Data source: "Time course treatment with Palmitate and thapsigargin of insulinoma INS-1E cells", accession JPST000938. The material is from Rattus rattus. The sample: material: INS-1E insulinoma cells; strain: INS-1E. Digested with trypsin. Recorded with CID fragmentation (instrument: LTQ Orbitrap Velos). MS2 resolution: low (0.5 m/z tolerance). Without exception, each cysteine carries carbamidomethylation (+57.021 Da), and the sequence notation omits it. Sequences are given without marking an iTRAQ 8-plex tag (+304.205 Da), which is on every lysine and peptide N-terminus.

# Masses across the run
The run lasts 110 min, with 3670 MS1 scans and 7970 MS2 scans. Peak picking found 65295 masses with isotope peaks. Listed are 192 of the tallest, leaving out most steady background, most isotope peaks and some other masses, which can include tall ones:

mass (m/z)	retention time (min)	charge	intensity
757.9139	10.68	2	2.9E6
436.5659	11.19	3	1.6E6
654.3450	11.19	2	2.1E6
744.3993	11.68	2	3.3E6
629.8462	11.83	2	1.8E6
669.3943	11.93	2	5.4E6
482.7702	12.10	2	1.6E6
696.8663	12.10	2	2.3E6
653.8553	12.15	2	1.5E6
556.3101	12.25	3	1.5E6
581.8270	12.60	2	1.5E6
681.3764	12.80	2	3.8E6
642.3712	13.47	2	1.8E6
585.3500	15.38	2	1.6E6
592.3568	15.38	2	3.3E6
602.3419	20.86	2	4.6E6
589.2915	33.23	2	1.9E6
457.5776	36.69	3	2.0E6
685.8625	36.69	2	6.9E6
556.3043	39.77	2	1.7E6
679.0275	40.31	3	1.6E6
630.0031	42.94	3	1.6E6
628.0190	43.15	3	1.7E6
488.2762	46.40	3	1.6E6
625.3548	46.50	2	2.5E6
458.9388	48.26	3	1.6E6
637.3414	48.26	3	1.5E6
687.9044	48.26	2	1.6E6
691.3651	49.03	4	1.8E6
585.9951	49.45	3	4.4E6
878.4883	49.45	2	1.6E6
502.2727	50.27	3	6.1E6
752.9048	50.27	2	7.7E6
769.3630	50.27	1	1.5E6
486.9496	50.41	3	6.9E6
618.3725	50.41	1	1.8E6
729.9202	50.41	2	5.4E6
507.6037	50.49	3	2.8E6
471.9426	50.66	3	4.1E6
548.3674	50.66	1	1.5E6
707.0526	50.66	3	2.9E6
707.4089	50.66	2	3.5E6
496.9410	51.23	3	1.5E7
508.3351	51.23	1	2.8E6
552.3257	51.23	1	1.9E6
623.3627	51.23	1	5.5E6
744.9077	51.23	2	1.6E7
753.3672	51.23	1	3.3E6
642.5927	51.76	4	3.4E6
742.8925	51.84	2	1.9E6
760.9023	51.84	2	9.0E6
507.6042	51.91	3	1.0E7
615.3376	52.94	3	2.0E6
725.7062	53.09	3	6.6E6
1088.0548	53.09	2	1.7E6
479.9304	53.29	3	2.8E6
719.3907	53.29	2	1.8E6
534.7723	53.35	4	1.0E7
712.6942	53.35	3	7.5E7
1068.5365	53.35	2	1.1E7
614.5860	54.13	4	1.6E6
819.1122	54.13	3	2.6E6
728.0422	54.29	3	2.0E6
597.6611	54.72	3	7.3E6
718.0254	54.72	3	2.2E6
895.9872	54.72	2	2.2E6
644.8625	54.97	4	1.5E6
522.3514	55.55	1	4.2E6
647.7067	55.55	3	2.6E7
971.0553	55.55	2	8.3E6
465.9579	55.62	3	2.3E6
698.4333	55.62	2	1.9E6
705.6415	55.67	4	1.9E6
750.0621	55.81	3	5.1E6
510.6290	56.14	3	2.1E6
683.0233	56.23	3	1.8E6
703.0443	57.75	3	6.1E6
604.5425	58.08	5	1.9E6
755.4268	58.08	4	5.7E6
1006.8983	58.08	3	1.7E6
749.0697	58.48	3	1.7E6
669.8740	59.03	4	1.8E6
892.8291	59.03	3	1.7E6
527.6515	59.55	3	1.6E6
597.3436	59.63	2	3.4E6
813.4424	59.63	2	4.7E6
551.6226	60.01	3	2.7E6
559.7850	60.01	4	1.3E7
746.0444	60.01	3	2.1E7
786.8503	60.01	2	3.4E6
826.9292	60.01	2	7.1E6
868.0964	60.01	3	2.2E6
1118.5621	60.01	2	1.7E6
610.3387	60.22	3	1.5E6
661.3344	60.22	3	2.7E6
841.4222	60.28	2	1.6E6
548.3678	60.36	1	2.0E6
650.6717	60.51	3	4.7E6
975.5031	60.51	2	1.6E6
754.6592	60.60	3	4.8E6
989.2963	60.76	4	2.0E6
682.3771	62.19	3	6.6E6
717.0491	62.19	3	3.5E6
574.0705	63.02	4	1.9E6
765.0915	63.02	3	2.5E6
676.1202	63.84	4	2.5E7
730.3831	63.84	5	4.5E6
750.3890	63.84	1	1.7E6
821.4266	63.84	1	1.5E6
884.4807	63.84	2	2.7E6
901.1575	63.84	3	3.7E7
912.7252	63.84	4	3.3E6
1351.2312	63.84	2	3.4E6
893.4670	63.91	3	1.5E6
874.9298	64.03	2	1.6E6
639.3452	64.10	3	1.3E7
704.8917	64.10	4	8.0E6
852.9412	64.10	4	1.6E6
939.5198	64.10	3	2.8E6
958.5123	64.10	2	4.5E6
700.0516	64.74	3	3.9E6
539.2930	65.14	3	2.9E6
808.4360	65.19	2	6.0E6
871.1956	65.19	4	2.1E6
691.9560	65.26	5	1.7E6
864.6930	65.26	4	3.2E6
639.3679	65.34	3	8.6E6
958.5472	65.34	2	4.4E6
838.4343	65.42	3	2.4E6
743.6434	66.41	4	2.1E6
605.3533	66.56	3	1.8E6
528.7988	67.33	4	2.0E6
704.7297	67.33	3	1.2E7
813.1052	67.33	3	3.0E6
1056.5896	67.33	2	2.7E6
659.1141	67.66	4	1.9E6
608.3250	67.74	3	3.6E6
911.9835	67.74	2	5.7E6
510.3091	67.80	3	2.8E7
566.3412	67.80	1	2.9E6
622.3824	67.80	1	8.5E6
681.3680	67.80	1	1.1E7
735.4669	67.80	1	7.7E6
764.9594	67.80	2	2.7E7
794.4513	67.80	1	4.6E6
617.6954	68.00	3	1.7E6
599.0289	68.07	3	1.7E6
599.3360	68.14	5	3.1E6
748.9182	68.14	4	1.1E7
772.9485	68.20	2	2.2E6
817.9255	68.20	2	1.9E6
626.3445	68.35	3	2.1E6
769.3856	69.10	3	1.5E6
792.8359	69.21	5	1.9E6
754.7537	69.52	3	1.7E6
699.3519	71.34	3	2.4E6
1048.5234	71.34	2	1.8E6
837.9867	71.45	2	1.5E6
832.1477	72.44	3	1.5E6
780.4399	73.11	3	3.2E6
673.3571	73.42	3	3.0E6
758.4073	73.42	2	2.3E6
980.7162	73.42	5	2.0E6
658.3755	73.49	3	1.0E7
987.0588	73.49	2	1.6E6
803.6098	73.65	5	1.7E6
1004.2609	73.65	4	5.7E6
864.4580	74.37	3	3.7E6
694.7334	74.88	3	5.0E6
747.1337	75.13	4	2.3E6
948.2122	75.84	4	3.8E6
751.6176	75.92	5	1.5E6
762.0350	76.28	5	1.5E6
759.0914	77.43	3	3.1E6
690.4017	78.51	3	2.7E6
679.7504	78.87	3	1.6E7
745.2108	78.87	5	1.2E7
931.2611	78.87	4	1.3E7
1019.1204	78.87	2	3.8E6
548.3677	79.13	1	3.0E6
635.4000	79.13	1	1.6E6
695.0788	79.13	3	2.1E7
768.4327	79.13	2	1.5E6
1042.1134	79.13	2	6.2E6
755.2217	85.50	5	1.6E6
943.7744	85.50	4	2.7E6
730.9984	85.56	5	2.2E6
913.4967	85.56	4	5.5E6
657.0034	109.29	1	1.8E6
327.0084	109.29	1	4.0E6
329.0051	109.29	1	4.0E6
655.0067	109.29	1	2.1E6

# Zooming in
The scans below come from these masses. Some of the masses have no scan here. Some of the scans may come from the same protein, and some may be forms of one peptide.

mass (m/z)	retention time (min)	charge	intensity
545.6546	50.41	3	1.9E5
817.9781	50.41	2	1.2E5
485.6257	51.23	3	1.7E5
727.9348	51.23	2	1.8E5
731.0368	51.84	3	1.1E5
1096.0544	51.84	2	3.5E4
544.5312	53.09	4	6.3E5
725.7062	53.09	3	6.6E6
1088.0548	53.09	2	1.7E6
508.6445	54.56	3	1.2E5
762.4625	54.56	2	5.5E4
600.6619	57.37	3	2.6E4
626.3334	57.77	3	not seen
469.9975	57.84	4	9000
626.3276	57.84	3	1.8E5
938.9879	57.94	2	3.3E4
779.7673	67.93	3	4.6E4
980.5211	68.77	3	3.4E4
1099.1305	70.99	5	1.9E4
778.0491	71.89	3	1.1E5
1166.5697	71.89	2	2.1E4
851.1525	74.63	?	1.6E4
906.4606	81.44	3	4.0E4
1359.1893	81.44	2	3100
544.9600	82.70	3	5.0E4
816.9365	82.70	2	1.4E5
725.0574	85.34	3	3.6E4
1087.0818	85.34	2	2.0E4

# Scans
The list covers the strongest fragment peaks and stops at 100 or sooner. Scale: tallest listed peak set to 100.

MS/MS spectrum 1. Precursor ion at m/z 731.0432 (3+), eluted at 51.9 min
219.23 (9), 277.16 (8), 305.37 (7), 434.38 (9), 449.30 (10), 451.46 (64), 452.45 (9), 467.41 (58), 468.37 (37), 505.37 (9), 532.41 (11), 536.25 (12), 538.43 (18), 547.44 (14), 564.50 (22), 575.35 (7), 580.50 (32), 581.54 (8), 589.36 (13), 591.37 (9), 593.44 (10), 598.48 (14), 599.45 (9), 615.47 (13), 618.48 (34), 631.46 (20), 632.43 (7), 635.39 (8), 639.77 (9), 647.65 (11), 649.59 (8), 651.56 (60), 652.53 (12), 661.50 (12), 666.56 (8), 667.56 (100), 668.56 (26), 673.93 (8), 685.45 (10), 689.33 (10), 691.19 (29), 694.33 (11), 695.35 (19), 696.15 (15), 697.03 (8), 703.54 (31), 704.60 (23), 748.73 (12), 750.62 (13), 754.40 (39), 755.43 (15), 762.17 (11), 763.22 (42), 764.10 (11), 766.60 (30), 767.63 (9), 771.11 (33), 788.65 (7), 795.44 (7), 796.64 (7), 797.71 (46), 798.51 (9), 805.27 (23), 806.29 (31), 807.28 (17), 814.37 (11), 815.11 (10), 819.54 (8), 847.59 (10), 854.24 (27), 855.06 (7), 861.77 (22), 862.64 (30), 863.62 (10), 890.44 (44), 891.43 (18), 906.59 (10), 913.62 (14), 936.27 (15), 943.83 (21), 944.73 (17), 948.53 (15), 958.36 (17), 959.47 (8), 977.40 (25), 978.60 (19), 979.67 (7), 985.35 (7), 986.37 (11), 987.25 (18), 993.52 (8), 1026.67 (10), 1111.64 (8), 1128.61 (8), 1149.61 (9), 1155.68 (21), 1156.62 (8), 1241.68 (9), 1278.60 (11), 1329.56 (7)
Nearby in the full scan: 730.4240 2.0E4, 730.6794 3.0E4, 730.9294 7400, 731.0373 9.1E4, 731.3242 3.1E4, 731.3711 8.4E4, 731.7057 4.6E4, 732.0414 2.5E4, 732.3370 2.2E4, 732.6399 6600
Annotated peaks: 451.46 = y1, 651.56 = y3, 890.44 = b5, 771.11 = b11²⁺, 977.40 = b6, 564.50 = y2, 631.46 = b2, 891.43 = b5 isotope, 913.62 = y5, 547.44 = y2-NH3, 750.62 = y4, 652.53 = y3 isotope, 1278.60 = b9, 814.37 = b12²⁺, 434.38 = y1-NH3, 1149.61 = b8, 452.45 = y1 isotope, 819.54 = b4, 575.35 = b8²⁺, 632.43 = b2 isotope
Suggested sequence: YYTSASGDEM[+31.9898]VSLK
How sure: 0.90

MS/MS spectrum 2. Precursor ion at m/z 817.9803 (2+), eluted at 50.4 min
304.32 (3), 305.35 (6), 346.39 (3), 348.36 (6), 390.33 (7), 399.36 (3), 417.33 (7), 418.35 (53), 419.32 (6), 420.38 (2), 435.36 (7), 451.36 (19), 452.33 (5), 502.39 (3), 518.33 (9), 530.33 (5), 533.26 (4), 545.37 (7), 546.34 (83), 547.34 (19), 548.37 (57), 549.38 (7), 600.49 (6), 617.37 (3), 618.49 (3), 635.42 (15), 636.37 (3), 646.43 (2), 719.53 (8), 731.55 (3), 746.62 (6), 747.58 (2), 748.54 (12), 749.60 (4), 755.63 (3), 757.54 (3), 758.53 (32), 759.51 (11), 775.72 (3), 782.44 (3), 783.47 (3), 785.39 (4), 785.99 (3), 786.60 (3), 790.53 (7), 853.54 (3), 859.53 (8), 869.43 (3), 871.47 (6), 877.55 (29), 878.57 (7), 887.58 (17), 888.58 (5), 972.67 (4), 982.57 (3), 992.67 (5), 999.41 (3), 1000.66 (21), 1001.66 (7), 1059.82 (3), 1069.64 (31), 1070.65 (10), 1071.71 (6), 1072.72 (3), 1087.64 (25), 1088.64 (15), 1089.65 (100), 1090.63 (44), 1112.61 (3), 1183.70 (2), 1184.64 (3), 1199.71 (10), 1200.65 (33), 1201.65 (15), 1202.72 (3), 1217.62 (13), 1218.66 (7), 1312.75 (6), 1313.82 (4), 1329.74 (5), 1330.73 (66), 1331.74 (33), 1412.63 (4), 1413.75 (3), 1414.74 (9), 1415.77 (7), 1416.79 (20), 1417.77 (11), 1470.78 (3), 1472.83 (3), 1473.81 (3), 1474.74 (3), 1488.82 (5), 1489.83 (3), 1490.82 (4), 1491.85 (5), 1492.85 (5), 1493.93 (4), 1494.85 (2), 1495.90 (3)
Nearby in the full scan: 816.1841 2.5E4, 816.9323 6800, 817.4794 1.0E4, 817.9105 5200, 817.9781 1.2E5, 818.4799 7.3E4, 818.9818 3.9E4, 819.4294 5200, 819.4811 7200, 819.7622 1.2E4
Annotated peaks: 1089.65 = y7, 546.34 = b2, 548.37 = y2, 418.35 = b1, 1090.63 = y7 isotope, 1200.65 = y8-NH3, 758.53 = b4, 1069.64 = b7-H2O, 877.55 = y5, 1087.64 = b7, 1000.66 = b6, 451.36 = y1, 547.34 = b2 isotope, 887.58 = b5, 1201.65 = y8-NH3 isotope, 1088.64 = b7 isotope, 635.42 = y3, 1217.62 = y8, 748.54 = y4, 759.51 = b4 isotope, 1199.71 = y8-H2O, 518.33 = a2, 545.37 = y7²⁺, 549.38 = y2 isotope, 390.33 = a1, 1001.66 = b6 isotope, 878.57 = y5 isotope, 1218.66 = y8 isotope, 419.32 = b1 isotope, 888.58 = b5 isotope, 992.67 = y6, 452.33 = y1 isotope, 749.60 = y4 isotope, 636.37 = y3 isotope, 1184.64 = b8, 869.43 = b5-H2O, 982.57 = b6-H2O, 731.55 = y4-NH3
Suggested sequence: LQPDELSPK
How sure: 0.99

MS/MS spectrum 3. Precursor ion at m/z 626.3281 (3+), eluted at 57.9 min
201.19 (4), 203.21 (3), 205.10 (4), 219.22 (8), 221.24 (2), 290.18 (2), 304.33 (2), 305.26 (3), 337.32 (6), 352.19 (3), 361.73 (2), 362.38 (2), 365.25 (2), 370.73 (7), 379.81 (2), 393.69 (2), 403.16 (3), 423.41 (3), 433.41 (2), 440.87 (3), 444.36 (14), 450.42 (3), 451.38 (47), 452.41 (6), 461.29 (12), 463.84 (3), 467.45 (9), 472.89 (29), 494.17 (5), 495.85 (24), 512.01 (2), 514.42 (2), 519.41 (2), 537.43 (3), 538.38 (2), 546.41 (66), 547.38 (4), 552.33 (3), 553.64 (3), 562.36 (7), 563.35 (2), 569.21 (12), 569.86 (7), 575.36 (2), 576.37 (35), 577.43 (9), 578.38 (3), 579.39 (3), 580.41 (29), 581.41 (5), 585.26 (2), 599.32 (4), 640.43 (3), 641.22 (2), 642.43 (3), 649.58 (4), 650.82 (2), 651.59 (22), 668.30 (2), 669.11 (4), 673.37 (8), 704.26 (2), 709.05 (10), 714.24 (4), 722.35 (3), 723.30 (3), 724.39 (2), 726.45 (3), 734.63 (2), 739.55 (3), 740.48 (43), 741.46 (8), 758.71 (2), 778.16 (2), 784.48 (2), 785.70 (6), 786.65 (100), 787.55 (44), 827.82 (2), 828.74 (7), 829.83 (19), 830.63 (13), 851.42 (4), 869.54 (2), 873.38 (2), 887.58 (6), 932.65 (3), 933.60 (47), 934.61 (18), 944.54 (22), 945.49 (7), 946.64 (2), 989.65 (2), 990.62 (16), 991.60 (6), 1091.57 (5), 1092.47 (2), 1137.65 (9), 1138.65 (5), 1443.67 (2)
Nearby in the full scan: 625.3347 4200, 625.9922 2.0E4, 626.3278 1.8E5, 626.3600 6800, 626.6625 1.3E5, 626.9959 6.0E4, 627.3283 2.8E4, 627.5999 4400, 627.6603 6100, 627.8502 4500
Annotated peaks: 786.65 = b5, 546.41 = y6²⁺, 451.38 = y1, 933.60 = b6, 787.55 = b5 isotope, 740.48 = y3, 576.37 = b3, 580.41 = y2, 472.89 = y5²⁺, 495.85 = b7²⁺, 944.54 = y5, 651.59 = y8²⁺, 934.61 = b6 isotope, 990.62 = b7, 444.36 = y4²⁺ or b2-NH3, 461.29 = b2, 569.21 = b8²⁺, 709.05 = y9²⁺, 577.43 = b3 isotope, 467.45 = b6²⁺, 1137.65 = b8, 673.37 = b4, 741.46 = y3 isotope, 562.36 = y2-H2O, 945.49 = y5 isotope, 370.73 = y3²⁺, 991.60 = b7 isotope, 452.41 = y1 isotope, 887.58 = y4, 581.41 = y2 isotope, 1091.57 = y6, 1138.65 = b8 isotope, 362.38 = b1, 1092.47 = y6 isotope, 563.35 = y2-H2O isotope
Suggested sequence: GVDPLFGM[+15.9949]CEK
How sure: 0.99

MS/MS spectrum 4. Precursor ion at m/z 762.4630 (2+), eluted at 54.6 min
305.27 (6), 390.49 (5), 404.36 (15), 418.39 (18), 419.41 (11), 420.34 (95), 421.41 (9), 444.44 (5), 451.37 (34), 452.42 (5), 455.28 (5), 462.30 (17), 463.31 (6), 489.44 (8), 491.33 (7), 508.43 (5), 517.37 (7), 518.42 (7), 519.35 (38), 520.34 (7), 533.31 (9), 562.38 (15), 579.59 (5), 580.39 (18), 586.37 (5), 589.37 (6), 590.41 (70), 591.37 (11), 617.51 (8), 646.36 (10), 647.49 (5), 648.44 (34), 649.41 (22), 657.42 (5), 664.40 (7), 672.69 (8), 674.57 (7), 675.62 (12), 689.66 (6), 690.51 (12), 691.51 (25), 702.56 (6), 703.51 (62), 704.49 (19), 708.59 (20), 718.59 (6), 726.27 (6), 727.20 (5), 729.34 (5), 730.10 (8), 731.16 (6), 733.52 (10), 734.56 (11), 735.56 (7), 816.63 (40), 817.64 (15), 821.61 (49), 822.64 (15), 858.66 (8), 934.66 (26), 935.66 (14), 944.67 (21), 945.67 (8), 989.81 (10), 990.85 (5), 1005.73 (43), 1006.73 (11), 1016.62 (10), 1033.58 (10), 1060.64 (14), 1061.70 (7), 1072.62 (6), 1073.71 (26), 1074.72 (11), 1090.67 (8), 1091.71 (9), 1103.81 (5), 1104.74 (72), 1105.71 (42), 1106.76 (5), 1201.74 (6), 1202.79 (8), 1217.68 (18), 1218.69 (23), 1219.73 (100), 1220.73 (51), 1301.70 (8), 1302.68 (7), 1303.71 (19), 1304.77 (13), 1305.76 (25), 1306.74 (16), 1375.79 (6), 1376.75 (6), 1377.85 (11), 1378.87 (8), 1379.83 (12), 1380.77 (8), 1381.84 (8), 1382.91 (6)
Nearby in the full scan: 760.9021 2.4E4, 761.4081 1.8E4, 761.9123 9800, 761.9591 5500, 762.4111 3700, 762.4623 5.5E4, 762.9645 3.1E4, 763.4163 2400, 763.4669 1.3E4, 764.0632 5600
Annotated peaks: 420.34 = b1, 1104.74 = y7, 590.41 = b3, 703.51 = b4, 821.61 = y4, 1005.73 = y6, 1105.71 = y7 isotope, 816.63 = b5, 519.35 = b2, 451.37 = y1, 1073.71 = b7, 934.66 = y5, 691.51 = y3-NH3, 944.67 = b6, 708.59 = y3, 704.49 = b4 isotope, 580.39 = y2, 822.64 = y4 isotope, 562.38 = a3 or y2-H2O, 817.64 = b5 isotope, 935.66 = y5 isotope, 690.51 = y3-H2O, 1074.72 = b7 isotope, 591.37 = b3 isotope, 1006.73 = y6 isotope, 421.41 = b1 isotope, 945.67 = b6 isotope, 520.34 = b2 isotope, 491.33 = a2, 452.42 = y1 isotope
Suggested sequence: DVAILQEK
How sure: 0.99

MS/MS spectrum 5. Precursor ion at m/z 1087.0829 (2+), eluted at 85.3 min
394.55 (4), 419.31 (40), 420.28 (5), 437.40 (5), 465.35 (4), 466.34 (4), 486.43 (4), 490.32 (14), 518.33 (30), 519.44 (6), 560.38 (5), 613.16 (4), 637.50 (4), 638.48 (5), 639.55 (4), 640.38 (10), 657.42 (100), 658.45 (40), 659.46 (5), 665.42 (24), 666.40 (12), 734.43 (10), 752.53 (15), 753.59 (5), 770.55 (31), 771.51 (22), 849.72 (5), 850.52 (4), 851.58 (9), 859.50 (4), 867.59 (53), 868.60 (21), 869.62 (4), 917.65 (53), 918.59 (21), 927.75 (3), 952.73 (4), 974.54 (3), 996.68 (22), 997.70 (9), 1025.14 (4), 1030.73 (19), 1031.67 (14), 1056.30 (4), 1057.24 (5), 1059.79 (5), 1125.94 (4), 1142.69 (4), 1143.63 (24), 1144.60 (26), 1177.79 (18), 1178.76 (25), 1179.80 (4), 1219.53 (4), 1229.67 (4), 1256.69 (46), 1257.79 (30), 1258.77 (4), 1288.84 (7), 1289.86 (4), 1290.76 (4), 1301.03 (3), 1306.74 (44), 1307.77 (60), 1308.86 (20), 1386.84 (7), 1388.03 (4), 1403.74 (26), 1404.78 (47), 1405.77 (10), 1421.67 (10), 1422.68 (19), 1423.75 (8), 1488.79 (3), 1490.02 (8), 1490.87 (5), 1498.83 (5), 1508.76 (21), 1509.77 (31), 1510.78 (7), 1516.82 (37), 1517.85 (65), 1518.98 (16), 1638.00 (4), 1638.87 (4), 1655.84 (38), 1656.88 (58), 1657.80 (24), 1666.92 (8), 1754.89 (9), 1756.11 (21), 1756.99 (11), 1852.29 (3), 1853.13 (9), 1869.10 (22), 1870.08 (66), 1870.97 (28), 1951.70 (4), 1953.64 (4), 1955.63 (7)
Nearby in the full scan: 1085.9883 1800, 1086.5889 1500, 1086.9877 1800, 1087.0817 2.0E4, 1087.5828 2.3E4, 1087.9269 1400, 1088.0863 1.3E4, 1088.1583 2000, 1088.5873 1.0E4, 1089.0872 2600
Annotated peaks: 657.42 = y6, 917.65 = y8, 867.59 = b5, 1404.78 = y12-NH3, 1256.69 = b8, 1306.74 = y11, 658.45 = y6 isotope, 419.31 = b1, 1655.84 = y14, 1516.82 = b10, 770.55 = y7, 1257.79 = b8 isotope, 518.33 = b2, 1403.74 = b9, 665.42 = b3, 1143.63 = b7, 996.68 = b6, 868.60 = b5 isotope, 918.59 = y8 isotope, 1508.76 = y13, 1030.73 = y9, 1177.79 = y10, 752.53 = b4 or y7-H2O, 1031.67 = y9 isotope, 490.32 = a2, 666.40 = b3 isotope, 734.43 = b4-H2O, 1405.77 = y12-NH3 isotope, 640.38 = y6-NH3, 1421.67 = y12, 1754.89 = y15, 997.70 = b6 isotope, 1386.84 = b9-NH3, 1288.84 = y11-H2O, 519.44 = b2 isotope, 420.28 = b1 isotope, 560.38 = y5, 1498.83 = b10-H2O, 1388.03 = b9-NH3 isotope, 1638.00 = y14-H2O, 637.50 = a3, 1289.86 = y11-H2O isotope, 1488.79 = a10
Suggested sequence: NVFSDEFIFLPGNTLR
How sure: 0.99

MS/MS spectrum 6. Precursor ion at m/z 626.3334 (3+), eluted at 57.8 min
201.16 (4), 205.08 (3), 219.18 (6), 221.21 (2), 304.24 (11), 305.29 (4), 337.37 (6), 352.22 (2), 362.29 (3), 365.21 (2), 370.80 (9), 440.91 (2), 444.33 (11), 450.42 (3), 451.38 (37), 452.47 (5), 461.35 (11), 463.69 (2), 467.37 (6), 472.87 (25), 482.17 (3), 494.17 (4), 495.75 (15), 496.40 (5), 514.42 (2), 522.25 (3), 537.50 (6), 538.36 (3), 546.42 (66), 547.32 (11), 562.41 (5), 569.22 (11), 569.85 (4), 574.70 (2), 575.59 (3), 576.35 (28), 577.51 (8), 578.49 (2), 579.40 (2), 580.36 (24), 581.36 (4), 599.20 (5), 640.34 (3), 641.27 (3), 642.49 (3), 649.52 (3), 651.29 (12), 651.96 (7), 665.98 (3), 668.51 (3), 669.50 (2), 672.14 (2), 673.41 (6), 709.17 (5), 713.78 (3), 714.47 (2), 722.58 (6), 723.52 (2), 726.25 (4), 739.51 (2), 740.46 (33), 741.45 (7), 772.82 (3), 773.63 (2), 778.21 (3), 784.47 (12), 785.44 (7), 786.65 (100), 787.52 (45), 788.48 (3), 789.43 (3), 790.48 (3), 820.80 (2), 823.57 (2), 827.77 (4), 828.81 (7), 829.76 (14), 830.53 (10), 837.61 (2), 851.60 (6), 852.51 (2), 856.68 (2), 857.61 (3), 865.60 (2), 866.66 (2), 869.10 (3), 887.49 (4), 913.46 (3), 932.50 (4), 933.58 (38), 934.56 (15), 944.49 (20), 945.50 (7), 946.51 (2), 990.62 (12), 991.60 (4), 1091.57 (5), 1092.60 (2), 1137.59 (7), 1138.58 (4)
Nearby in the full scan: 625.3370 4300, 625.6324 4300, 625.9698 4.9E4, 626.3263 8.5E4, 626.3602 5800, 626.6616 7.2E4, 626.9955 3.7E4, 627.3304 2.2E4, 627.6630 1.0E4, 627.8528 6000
Same precursor as scan 3 and at about the same time. Shared peaks include that scan's y3, y3²⁺, y4, y5, y5²⁺, y6, y6²⁺ and y8²⁺.
Annotated peaks: 786.65 = b5, 546.42 = y6²⁺, 787.52 = b5 isotope, 933.58 = b6, 451.38 = y1, 740.46 = y3, 576.35 = b3, 472.87 = y5²⁺, 580.36 = y2, 944.49 = y5, 934.56 = b6 isotope, 495.75 = b7²⁺, 990.62 = b7, 651.29 = y8²⁺, 461.35 = b2, 444.33 = y4²⁺ or b2-NH3, 569.22 = b8²⁺, 370.80 = y3²⁺, 577.51 = b3 isotope, 741.45 = y3 isotope, 1137.59 = b8, 945.50 = y5 isotope, 673.41 = b4, 562.41 = y2-H2O, 1091.57 = y6, 452.47 = y1 isotope, 991.60 = b7 isotope, 581.36 = y2 isotope, 887.49 = y4, 1138.58 = b8 isotope, 362.29 = b1, 1092.60 = y6 isotope
Suggested sequence: GVDPLFGM[+15.9949]CEK
How sure: 0.90

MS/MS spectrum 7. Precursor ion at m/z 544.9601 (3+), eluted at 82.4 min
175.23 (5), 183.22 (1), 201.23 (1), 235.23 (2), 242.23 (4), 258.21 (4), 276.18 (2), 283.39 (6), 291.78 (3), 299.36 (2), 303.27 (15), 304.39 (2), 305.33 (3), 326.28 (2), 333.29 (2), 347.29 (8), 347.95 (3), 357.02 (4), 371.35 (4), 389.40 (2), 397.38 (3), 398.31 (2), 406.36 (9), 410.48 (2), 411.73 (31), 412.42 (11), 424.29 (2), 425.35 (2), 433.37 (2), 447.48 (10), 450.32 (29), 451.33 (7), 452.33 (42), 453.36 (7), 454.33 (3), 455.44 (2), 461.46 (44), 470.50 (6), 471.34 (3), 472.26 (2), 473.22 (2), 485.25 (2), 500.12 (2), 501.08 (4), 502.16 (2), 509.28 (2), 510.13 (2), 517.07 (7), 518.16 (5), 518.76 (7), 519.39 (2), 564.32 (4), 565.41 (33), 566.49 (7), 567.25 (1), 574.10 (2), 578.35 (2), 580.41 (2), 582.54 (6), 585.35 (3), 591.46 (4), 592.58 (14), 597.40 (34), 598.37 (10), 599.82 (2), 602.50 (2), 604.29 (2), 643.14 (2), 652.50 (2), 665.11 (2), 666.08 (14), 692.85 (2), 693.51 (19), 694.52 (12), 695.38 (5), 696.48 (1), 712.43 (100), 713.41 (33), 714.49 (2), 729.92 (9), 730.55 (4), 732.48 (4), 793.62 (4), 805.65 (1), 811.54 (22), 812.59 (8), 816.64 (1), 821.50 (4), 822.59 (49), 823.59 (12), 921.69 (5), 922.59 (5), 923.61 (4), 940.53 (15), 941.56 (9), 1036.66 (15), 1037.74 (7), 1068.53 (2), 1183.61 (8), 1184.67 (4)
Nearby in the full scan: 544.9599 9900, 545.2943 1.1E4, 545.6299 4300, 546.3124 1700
Annotated peaks: 712.43 = y5, 822.59 = b4, 461.46 = b5²⁺, 452.33 = b1, 597.40 = y4, 713.41 = y5 isotope, 565.41 = b2, 411.73 = b4²⁺, 450.32 = y3, 811.54 = y6, 693.51 = b3, 303.27 = y2, 940.53 = y7, 1036.66 = b6, 592.58 = b7²⁺, 666.08 = b8²⁺, 823.59 = b4 isotope, 598.37 = y4 isotope, 729.92 = b9²⁺, 406.36 = y6²⁺, 941.56 = y7 isotope, 1183.61 = b7, 812.59 = y6 isotope, 566.49 = b2 isotope, 453.36 = b1 isotope, 451.33 = y3 isotope, 1037.74 = b6 isotope, 175.23 = y1, 921.69 = b5, 591.46 = y9²⁺, 1184.67 = b7 isotope, 424.29 = a1
Suggested sequence: FLQEVDFFQR
How sure: 0.99

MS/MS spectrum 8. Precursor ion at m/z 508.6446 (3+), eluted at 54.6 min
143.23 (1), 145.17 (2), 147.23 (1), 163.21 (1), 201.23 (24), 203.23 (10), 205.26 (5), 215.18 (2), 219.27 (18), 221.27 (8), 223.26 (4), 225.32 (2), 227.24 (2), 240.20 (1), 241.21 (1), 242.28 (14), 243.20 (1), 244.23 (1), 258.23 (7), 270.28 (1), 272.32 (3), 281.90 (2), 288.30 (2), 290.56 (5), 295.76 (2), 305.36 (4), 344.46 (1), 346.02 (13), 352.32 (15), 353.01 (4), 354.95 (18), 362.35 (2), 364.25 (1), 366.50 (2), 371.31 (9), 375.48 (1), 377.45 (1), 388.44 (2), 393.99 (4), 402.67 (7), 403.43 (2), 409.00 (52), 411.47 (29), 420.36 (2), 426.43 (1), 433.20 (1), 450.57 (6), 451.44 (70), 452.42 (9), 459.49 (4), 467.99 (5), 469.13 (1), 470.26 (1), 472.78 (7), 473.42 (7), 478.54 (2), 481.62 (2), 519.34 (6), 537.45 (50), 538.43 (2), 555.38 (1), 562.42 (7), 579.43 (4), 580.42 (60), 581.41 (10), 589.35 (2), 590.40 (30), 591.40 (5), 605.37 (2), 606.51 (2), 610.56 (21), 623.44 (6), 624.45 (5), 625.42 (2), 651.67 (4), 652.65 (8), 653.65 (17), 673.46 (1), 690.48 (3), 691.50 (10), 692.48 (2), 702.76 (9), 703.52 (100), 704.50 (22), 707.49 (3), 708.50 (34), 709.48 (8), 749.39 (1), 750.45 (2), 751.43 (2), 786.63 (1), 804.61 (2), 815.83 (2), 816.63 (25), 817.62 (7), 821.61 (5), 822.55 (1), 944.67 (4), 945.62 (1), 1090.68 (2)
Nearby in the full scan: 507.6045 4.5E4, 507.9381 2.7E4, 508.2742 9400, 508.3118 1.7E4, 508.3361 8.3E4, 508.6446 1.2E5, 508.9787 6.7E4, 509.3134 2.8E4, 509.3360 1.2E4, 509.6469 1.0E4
The same neutral mass as scan 4, in a different charge state and at about the same time. The peaks in common include that scan's b3, b4, b5, b6, y1, y2, y3 and y4.
Annotated peaks: 703.52 = b4, 451.44 = y1, 580.42 = y2, 409.00 = b5²⁺, 537.45 = b7²⁺, 708.50 = y3, 590.40 = b3, 411.47 = y4²⁺, 816.63 = b5, 704.50 = b4 isotope, 354.95 = y3²⁺, 352.32 = b4²⁺, 691.50 = y3-NH3, 581.41 = y2 isotope, 452.42 = y1 isotope, 709.48 = y3 isotope, 817.62 = b5 isotope, 519.34 = b2, 467.99 = y5²⁺, 591.40 = b3 isotope, 821.61 = y4, 944.67 = b6, 690.48 = y3-H2O, 692.48 = y3-NH3 isotope, 420.36 = b1, 945.62 = b6 isotope, 822.55 = y4 isotope
Suggested sequence: DVAILQEK
How sure: 0.99

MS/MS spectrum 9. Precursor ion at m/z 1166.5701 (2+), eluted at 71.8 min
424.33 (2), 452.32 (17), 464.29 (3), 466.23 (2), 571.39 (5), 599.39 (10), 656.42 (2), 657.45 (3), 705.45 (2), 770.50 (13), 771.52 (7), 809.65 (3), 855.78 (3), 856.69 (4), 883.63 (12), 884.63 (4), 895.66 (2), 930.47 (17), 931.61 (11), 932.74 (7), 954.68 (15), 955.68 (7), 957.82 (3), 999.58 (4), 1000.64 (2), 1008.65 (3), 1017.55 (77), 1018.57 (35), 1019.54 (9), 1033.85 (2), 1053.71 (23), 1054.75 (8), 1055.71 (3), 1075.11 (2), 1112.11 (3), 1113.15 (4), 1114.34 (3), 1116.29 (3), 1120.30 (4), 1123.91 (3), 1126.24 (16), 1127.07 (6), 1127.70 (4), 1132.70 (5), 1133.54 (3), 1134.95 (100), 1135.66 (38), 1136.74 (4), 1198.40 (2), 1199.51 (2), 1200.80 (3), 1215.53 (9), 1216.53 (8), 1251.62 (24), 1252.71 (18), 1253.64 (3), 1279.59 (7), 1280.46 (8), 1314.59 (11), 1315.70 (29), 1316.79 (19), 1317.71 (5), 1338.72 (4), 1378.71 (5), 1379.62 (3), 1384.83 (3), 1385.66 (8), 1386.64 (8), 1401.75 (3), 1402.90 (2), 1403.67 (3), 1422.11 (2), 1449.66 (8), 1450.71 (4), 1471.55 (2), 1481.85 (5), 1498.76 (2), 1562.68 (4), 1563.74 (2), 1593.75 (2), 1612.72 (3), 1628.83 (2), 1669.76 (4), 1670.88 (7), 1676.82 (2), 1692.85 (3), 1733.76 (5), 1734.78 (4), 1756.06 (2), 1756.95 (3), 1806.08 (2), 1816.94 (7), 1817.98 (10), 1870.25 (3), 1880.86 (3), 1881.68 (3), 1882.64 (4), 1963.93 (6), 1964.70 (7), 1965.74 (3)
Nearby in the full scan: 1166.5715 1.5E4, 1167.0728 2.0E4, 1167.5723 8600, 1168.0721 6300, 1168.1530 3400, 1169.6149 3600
Annotated peaks: 1017.55 = y8, 1018.57 = y8 isotope, 1315.70 = b9, 1053.71 = b7, 1316.79 = b9 isotope, 930.47 = y7, 452.32 = b1, 954.68 = b6, 770.50 = b4, 883.63 = b5, 931.61 = y7 isotope, 599.39 = b2, 1385.66 = b10-NH3, 1054.75 = b7 isotope, 1386.64 = b10-NH3 isotope, 1449.66 = y12, 771.52 = b4 isotope, 955.68 = b6 isotope, 1279.59 = y10, 571.39 = a2, 1481.85 = b11-H2O, 1378.71 = y11, 1132.70 = y9, 884.63 = b5 isotope, 999.58 = y8-H2O, 1450.71 = y12 isotope, 464.29 = y3, 1200.80 = b8, 1881.68 = y16 isotope, 1880.86 = y16, 1379.62 = y11 isotope, 1756.95 = b13 isotope, 1133.54 = y9 isotope, 1384.83 = b10-H2O, 705.45 = y5, 424.33 = a1, 1756.06 = b13, 656.42 = b3, 1000.64 = y8-H2O isotope, 1676.82 = y14
Suggested sequence: FFGNLAVM[+15.9949]DSPQQICER
How sure: 0.99

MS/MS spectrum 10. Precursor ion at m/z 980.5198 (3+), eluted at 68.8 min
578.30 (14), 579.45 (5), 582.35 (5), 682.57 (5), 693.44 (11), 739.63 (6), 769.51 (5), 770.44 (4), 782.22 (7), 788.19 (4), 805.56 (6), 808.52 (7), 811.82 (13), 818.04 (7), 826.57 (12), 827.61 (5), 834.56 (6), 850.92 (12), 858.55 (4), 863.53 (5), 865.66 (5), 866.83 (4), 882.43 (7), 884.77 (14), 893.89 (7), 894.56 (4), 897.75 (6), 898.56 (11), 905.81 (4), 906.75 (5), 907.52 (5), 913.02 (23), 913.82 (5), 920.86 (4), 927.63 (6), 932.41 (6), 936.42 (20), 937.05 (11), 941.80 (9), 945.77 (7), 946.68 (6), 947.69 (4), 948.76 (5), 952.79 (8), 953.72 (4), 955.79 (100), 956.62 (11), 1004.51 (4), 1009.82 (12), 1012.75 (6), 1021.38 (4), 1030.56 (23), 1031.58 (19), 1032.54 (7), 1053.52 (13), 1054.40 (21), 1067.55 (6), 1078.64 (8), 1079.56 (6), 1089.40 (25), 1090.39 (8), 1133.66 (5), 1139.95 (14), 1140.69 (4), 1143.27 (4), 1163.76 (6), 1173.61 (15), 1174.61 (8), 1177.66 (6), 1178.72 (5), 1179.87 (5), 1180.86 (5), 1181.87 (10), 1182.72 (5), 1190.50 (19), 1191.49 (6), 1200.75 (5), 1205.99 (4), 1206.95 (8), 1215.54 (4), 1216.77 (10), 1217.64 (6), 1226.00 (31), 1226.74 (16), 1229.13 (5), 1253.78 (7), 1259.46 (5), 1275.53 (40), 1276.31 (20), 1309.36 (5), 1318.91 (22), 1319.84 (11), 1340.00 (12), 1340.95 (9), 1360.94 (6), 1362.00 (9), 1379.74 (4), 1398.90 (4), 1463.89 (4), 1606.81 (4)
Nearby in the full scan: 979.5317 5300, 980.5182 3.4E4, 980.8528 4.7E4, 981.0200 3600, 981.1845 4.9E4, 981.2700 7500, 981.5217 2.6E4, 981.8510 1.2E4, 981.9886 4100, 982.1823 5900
Annotated peaks: 955.79 = b11²⁺, 1275.53 = b18²⁺, 1226.00 = b17²⁺, 1089.40 = b14²⁺, 1030.56 = y11, 1190.50 = b16²⁺, 1031.58 = y11 isotope, 1139.95 = b15²⁺, 1053.52 = b13²⁺, 1340.00 = b19²⁺, 898.56 = b5, 1216.77 = b17-H2O²⁺, 834.56 = y9, 682.57 = b3, 769.51 = b4, 1215.54 = b8
Suggested sequence: TYLSEGPYYVKPVATTAVEGAD
How sure: 0.99

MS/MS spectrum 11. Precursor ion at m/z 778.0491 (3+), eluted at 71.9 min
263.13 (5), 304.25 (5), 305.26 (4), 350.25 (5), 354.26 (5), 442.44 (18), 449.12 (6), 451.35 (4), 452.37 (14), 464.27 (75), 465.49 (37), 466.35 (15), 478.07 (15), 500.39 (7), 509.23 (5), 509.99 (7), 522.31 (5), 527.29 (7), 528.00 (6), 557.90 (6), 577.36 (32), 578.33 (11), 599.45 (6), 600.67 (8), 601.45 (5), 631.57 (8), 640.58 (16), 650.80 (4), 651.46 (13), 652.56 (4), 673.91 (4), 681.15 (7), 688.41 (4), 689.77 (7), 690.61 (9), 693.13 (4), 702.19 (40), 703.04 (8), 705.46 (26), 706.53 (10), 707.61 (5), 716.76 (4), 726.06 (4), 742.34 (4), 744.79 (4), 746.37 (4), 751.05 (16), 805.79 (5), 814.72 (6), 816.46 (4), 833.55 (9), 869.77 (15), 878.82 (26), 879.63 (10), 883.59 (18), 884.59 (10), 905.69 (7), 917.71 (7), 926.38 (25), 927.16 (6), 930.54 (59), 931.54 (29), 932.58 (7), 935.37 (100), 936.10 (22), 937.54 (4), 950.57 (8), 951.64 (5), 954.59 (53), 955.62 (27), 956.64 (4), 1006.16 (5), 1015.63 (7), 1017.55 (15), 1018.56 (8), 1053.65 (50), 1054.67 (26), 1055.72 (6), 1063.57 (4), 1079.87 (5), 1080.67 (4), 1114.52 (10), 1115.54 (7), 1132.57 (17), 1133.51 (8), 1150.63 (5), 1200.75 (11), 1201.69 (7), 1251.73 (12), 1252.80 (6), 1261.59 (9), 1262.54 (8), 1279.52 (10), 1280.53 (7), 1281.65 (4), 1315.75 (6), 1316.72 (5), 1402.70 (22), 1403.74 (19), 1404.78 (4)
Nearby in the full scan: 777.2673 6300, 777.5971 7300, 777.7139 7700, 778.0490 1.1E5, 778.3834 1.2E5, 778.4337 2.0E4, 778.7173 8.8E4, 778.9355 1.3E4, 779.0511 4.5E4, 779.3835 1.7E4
Same neutral mass as scan 9, in a different charge state and at about the same time. Shared peaks include scan 9's b8, b9, y3, y5, y7, y8, y9 and y10.
Annotated peaks: 935.37 = b14²⁺, 464.27 = y3, 930.54 = y7, 954.59 = b6, 1053.65 = b7, 702.19 = b10²⁺, 577.36 = y4, 931.54 = y7 isotope, 955.62 = b6 isotope, 878.82 = b13²⁺, 1054.67 = b7 isotope, 705.46 = y5, 1402.70 = b10, 1403.74 = b10 isotope, 442.44 = b5²⁺, 883.59 = b5, 1132.57 = y9, 640.58 = y10²⁺, 869.77 = b13-H2O²⁺, 478.07 = b6²⁺, 1017.55 = y8, 452.37 = b1, 1200.75 = b8, 578.33 = y4 isotope, 884.59 = b5 isotope, 1279.52 = y10, 1114.52 = y9-H2O, 706.53 = y5 isotope, 833.55 = y6, 1261.59 = y10-H2O, 631.57 = y10-H2O²⁺, 1018.56 = y8 isotope, 1133.51 = y9 isotope, 1201.69 = b8 isotope, 1280.53 = y10 isotope, 1315.75 = b9, 599.45 = b2, 509.23 = y8²⁺, 304.25 = y2, 1316.72 = b9 isotope, 816.46 = y6-NH3, 937.54 = b6-NH3, 688.41 = y5-NH3
Suggested sequence: FFGNLAVM[+15.9949]DSPQQICER
How sure: 0.99

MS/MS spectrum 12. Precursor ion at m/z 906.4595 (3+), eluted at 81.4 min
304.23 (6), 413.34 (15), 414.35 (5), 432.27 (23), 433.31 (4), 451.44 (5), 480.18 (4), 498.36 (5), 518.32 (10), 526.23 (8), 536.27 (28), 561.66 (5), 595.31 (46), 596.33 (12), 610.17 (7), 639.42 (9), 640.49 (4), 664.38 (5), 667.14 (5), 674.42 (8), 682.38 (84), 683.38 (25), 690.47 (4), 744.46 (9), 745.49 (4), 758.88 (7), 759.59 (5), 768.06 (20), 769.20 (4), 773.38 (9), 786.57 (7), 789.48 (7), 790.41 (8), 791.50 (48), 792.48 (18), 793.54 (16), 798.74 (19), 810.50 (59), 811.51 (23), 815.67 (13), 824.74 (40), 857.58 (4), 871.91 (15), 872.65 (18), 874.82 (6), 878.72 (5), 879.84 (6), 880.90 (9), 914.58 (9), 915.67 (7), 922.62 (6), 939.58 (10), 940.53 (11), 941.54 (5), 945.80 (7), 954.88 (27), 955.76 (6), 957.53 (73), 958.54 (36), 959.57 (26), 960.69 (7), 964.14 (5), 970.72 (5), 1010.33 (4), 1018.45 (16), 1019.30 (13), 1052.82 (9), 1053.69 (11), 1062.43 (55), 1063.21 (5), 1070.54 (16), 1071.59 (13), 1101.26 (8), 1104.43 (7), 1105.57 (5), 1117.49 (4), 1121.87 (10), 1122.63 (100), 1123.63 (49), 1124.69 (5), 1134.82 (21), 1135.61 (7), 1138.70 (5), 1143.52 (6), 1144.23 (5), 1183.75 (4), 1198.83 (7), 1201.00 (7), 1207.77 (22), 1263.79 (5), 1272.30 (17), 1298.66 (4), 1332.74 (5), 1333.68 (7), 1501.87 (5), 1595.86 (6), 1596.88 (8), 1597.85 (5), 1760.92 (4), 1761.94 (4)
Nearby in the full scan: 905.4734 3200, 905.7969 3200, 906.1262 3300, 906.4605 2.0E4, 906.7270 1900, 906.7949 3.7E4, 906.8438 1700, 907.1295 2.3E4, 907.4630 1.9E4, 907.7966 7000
Annotated peaks: 1122.63 = b9, 682.38 = y5, 957.53 = y7, 810.50 = y6, 1062.43 = b18²⁺, 1123.63 = b9 isotope, 791.50 = b6, 595.31 = y4, 824.74 = b14²⁺, 958.54 = y7 isotope, 536.27 = b3, 954.88 = b16²⁺ or y16-H2O²⁺, 683.38 = y5 isotope, 432.27 = y3, 811.51 = y6 isotope, 1207.77 = b20²⁺, 1134.82 = b19-H2O²⁺ or y20²⁺, 768.06 = b13²⁺, 798.74 = y13²⁺, 792.48 = b6 isotope, 1272.30 = b21²⁺, 1070.54 = y8, 1018.45 = b17²⁺, 815.67 = b14-H2O²⁺, 1071.59 = y8 isotope, 596.33 = y4 isotope, 940.53 = y7-NH3, 518.32 = b3-H2O, 939.58 = y7-H2O, 773.38 = b6-H2O, 880.90 = b15²⁺, 789.48 = y13-H2O²⁺, 1595.86 = y13, 304.23 = y2, 667.14 = b11²⁺, 1332.74 = b11, 664.38 = y5-H2O, 964.14 = y16²⁺, 1760.92 = b15, 1761.94 = b15 isotope, 433.31 = y3 isotope, 1183.75 = y9, 1298.66 = y10, 690.47 = b5
Suggested sequence: SGSPGTPAYPLSDLLFQSYQER
How sure: 0.99

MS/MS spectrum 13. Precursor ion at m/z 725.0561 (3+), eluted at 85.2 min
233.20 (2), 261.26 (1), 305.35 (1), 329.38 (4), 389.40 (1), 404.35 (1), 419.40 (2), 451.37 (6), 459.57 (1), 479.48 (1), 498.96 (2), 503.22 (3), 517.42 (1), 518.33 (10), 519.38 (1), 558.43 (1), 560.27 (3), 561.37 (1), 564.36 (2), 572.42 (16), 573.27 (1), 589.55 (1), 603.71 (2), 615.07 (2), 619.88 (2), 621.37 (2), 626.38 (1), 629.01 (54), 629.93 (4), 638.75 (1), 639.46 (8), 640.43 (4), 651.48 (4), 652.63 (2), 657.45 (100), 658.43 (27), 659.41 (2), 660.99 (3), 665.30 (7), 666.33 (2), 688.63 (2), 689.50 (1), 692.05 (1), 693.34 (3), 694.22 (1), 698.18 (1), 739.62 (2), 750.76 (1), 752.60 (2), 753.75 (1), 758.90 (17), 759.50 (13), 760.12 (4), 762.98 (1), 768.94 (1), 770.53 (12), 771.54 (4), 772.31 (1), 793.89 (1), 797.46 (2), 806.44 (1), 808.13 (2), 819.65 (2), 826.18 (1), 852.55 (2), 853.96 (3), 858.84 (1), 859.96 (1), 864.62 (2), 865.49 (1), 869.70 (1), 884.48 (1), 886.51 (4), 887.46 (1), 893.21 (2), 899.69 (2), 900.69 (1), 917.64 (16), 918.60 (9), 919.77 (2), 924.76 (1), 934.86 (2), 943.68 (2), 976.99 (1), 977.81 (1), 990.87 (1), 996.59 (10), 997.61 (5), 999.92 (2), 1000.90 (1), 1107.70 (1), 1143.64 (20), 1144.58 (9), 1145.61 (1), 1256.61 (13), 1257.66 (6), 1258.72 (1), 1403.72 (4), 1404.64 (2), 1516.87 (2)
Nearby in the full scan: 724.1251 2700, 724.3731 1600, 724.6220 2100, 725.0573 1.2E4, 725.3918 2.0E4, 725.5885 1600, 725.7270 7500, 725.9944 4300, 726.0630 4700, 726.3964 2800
Same neutral mass as scan 5, in a different charge state and at about the same time. Recurring here: scan 5's b6, b7, b8, b9, y5, y6, y7 and y8.
Annotated peaks: 657.45 = y6, 629.01 = b8²⁺, 658.43 = y6 isotope, 1143.64 = b7, 758.90 = b10²⁺, 572.42 = b7²⁺, 917.64 = y8, 1256.61 = b8, 770.53 = y7, 996.59 = b6, 518.33 = b2, 918.60 = y8 isotope, 1144.58 = b7 isotope, 639.46 = y6-H2O, 1257.66 = b8 isotope, 997.61 = b6 isotope, 1403.72 = b9, 329.38 = y6²⁺, 771.54 = y7 isotope, 560.27 = y5, 503.22 = y4, 693.34 = b9-H2O²⁺, 893.21 = b13²⁺, 619.88 = b8-H2O²⁺, 419.40 = b1, 1404.64 = b9 isotope, 519.38 = b2 isotope, 561.37 = y5 isotope
Suggested sequence: NVFSDEFIFLPGNTLR
How sure: 0.99

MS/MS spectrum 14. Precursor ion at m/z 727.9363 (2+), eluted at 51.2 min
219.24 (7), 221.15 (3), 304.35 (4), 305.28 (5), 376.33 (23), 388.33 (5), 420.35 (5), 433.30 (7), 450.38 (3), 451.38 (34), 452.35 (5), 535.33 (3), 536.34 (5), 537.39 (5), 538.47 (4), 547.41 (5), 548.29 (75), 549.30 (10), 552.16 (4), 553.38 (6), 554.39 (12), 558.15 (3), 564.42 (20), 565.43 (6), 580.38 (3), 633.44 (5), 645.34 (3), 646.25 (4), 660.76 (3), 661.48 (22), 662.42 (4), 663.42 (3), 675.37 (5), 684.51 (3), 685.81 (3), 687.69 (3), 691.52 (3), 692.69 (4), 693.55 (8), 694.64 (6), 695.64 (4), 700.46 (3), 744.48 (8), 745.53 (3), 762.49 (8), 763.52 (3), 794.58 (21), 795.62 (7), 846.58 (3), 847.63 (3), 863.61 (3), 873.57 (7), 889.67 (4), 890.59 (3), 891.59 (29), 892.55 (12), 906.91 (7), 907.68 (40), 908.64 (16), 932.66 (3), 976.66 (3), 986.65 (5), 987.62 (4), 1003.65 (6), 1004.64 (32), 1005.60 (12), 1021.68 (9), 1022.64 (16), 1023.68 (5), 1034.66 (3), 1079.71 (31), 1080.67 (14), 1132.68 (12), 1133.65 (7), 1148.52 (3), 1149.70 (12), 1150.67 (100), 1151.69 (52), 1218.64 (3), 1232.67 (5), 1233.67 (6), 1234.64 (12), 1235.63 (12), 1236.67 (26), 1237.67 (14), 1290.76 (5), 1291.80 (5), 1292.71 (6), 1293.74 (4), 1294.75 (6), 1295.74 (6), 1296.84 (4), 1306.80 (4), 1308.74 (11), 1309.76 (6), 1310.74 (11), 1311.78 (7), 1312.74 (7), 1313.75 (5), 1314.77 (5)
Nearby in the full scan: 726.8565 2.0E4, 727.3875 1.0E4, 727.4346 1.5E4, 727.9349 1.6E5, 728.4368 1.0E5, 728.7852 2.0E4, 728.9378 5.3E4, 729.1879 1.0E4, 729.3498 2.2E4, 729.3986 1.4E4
Annotated peaks: 548.29 = b3, 907.68 = y5, 451.38 = y1, 1004.64 = b7, 1079.71 = y7, 891.59 = b6, 376.33 = b1, 661.48 = b4, 794.58 = y4, 564.42 = y2, 908.64 = y5 isotope, 1022.64 = y6, 1080.67 = y7 isotope, 892.55 = b6 isotope, 1005.60 = b7 isotope, 549.30 = b3 isotope, 693.55 = y3, 744.48 = b5-H2O, 762.49 = b5, 873.57 = b6-H2O, 433.30 = b2, 795.62 = y4 isotope, 565.43 = y2 isotope, 547.41 = y2-NH3, 1023.68 = y6 isotope, 452.35 = y1 isotope, 986.65 = b7-H2O, 633.44 = a4, 889.67 = y5-H2O, 662.42 = b4 isotope, 745.53 = b5-H2O isotope, 976.66 = a7, 763.52 = b5 isotope
Suggested sequence: AGDITELK
How sure: 0.95
Close rivals: QDITEIK - 0.05

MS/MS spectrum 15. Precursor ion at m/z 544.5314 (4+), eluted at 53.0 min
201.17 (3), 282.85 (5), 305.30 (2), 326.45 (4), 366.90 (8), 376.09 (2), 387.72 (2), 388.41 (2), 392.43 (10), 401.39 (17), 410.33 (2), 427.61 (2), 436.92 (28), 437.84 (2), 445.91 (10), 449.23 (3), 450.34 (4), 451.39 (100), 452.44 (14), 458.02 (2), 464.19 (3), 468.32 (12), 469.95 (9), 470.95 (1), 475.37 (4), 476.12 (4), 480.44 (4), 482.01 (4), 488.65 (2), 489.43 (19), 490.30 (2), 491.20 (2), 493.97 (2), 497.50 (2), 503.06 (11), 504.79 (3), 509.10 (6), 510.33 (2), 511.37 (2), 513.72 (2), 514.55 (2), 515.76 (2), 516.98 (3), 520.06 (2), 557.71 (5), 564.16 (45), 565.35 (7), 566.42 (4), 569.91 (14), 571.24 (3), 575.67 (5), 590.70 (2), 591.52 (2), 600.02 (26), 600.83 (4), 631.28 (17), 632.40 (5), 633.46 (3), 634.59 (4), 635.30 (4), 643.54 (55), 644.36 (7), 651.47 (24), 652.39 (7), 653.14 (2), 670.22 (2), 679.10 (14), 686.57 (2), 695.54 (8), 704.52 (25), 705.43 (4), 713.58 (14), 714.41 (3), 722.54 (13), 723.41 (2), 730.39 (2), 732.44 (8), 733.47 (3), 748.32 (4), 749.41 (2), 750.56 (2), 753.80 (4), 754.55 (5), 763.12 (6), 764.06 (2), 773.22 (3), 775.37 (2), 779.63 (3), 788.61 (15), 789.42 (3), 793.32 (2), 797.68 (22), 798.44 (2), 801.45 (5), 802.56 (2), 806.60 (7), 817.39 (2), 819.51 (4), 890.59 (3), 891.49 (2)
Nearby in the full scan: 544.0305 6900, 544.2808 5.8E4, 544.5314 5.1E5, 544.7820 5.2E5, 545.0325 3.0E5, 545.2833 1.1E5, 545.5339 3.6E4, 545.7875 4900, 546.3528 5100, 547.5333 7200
Relative to scan 1, this peptide measures about 16.01 Da lighter. Shared peaks include scan 1's b2, b4, b5, y1, y3 and y4.
Annotated peaks: 451.39 = y1, 643.54 = y9²⁺, 600.02 = y8²⁺, 704.52 = b10-H2O²⁺ or a3, 651.47 = y3, 797.68 = b12-H2O²⁺, 489.43 = b6²⁺, 631.28 = b2, 713.58 = b10²⁺ or y11-H2O²⁺, 679.10 = y10²⁺, 452.44 = y1 isotope, 722.54 = y11²⁺, 468.32 = b1, 445.91 = b5²⁺, 732.44 = b3, 652.39 = y3 isotope, 801.45 = b4-H2O, 632.40 = b2 isotope, 819.51 = b4, 890.59 = b5, 750.56 = y4, 891.49 = b5 isotope, 802.56 = b4-H2O isotope
Suggested sequence: YYTSASGDEM[+15.9949]VSLK
How sure: 0.99

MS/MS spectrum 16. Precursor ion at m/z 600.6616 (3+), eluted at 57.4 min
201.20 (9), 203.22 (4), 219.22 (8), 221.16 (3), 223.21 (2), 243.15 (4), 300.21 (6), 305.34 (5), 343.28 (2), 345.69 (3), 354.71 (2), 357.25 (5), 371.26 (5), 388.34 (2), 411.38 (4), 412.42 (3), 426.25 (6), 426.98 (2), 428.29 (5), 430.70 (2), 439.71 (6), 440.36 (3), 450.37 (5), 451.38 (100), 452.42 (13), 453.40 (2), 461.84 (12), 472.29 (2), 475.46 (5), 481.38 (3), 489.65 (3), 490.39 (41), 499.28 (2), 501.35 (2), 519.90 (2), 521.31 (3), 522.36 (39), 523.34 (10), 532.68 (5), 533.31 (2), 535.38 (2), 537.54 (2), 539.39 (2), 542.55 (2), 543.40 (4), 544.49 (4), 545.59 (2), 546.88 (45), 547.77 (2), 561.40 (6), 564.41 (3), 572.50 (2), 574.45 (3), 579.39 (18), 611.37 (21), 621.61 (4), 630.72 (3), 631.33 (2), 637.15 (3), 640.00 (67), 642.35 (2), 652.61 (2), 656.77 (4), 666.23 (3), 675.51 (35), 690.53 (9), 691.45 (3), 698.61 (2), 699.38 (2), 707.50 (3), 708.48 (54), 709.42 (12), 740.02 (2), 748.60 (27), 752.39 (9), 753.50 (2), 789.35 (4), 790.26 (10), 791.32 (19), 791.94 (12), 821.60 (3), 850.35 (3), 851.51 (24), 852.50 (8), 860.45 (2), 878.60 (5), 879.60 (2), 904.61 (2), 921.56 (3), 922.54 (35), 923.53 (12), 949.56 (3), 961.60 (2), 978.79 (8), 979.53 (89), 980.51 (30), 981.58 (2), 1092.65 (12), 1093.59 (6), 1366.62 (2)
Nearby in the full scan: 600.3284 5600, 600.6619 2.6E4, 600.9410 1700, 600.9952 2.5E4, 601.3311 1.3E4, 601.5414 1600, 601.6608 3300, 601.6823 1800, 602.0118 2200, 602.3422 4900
Annotated peaks: 451.38 = y1, 979.53 = b6, 708.48 = y4, 546.88 = b7²⁺, 490.39 = b6²⁺, 522.36 = y2, 922.54 = b5, 675.51 = b10²⁺, 980.51 = b6 isotope, 851.51 = b4, 611.37 = b8²⁺, 579.39 = y3, 452.42 = y1 isotope, 923.53 = b5 isotope, 709.42 = y4 isotope, 461.84 = b5²⁺, 1092.65 = b7, 752.39 = b3, 690.53 = y4-H2O, 852.50 = b4 isotope, 561.40 = y3-H2O, 1093.59 = b7 isotope, 475.46 = y7²⁺, 878.60 = y6, 411.38 = y5²⁺, 821.60 = y5, 949.56 = y7, 879.60 = y6 isotope, 753.50 = b3 isotope
Suggested sequence: W[+31.9898]NDVAGLEGAK
How sure: 0.90

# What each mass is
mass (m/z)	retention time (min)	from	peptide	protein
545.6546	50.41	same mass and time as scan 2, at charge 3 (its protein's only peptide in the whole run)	LQPDELSPK	Ptprn2 (rests on one peptide)
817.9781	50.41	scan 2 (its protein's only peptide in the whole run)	LQPDELSPK	Ptprn2 (rests on one peptide)
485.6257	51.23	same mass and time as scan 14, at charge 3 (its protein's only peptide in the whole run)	AGDITELK	Edc3 (rests on one peptide)
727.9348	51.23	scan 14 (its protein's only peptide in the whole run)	AGDITELK	Edc3 (rests on one peptide)
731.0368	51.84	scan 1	YYTSASGDEM[+31.9898]VSLK	Hsp90aa1
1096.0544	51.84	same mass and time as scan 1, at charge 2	YYTSASGDEM[+31.9898]VSLK	Hsp90aa1
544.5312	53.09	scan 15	YYTSASGDEM[+15.9949]VSLK	Hsp90aa1
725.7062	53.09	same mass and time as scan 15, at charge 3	YYTSASGDEM[+15.9949]VSLK	Hsp90aa1
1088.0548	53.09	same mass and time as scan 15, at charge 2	YYTSASGDEM[+15.9949]VSLK	Hsp90aa1
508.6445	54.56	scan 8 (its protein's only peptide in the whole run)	DVAILQEK	Trophinin (M0R5Z6) (rests on one peptide)
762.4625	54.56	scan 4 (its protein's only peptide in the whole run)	DVAILQEK	Trophinin (M0R5Z6) (rests on one peptide)
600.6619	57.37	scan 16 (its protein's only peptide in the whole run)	W[+31.9898]NDVAGLEGAK	Vps4a (rests on one peptide)
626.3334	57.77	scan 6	GVDPLFGM[+15.9949]CEK	Ints4
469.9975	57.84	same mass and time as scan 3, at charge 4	GVDPLFGM[+15.9949]CEK	Ints4
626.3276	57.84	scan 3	GVDPLFGM[+15.9949]CEK	Ints4
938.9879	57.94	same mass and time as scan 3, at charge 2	GVDPLFGM[+15.9949]CEK	Ints4
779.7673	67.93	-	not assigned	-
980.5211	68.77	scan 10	TYLSEGPYYVKPVATTAVEGAD	Psmd5
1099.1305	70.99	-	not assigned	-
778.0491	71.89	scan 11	FFGNLAVM[+15.9949]DSPQQICER	Psmd5
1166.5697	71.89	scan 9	FFGNLAVM[+15.9949]DSPQQICER	Psmd5
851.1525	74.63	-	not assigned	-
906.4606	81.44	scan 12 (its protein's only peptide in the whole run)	SGSPGTPAYPLSDLLFQSYQER	Ccdc97 (rests on one peptide)
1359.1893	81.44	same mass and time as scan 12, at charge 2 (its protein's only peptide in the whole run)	SGSPGTPAYPLSDLLFQSYQER	Ccdc97 (rests on one peptide)
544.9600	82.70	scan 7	FLQEVDFFQR	Ints4
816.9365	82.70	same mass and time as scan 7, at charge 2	FLQEVDFFQR	Ints4
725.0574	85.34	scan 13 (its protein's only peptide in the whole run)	NVFSDEFIFLPGNTLR	Gnpat (rests on one peptide)
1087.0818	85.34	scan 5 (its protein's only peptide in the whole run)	NVFSDEFIFLPGNTLR	Gnpat (rests on one peptide)

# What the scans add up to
- Scans 3, 6 and 7: 2 peptides of Integrator complex subunit 4 (Ints4, A0ABK0LSN0, Rattus norvegicus). These scans cover residues 777-797 of its 997 residues.
- Scans 9, 10 and 11: 2 peptides of 26S proteasome non-ATPase regulatory subunit 5 (Psmd5, G3V8G2, Rattus norvegicus). These scans cover residues 276-292 and 483-504 of its 504 residues.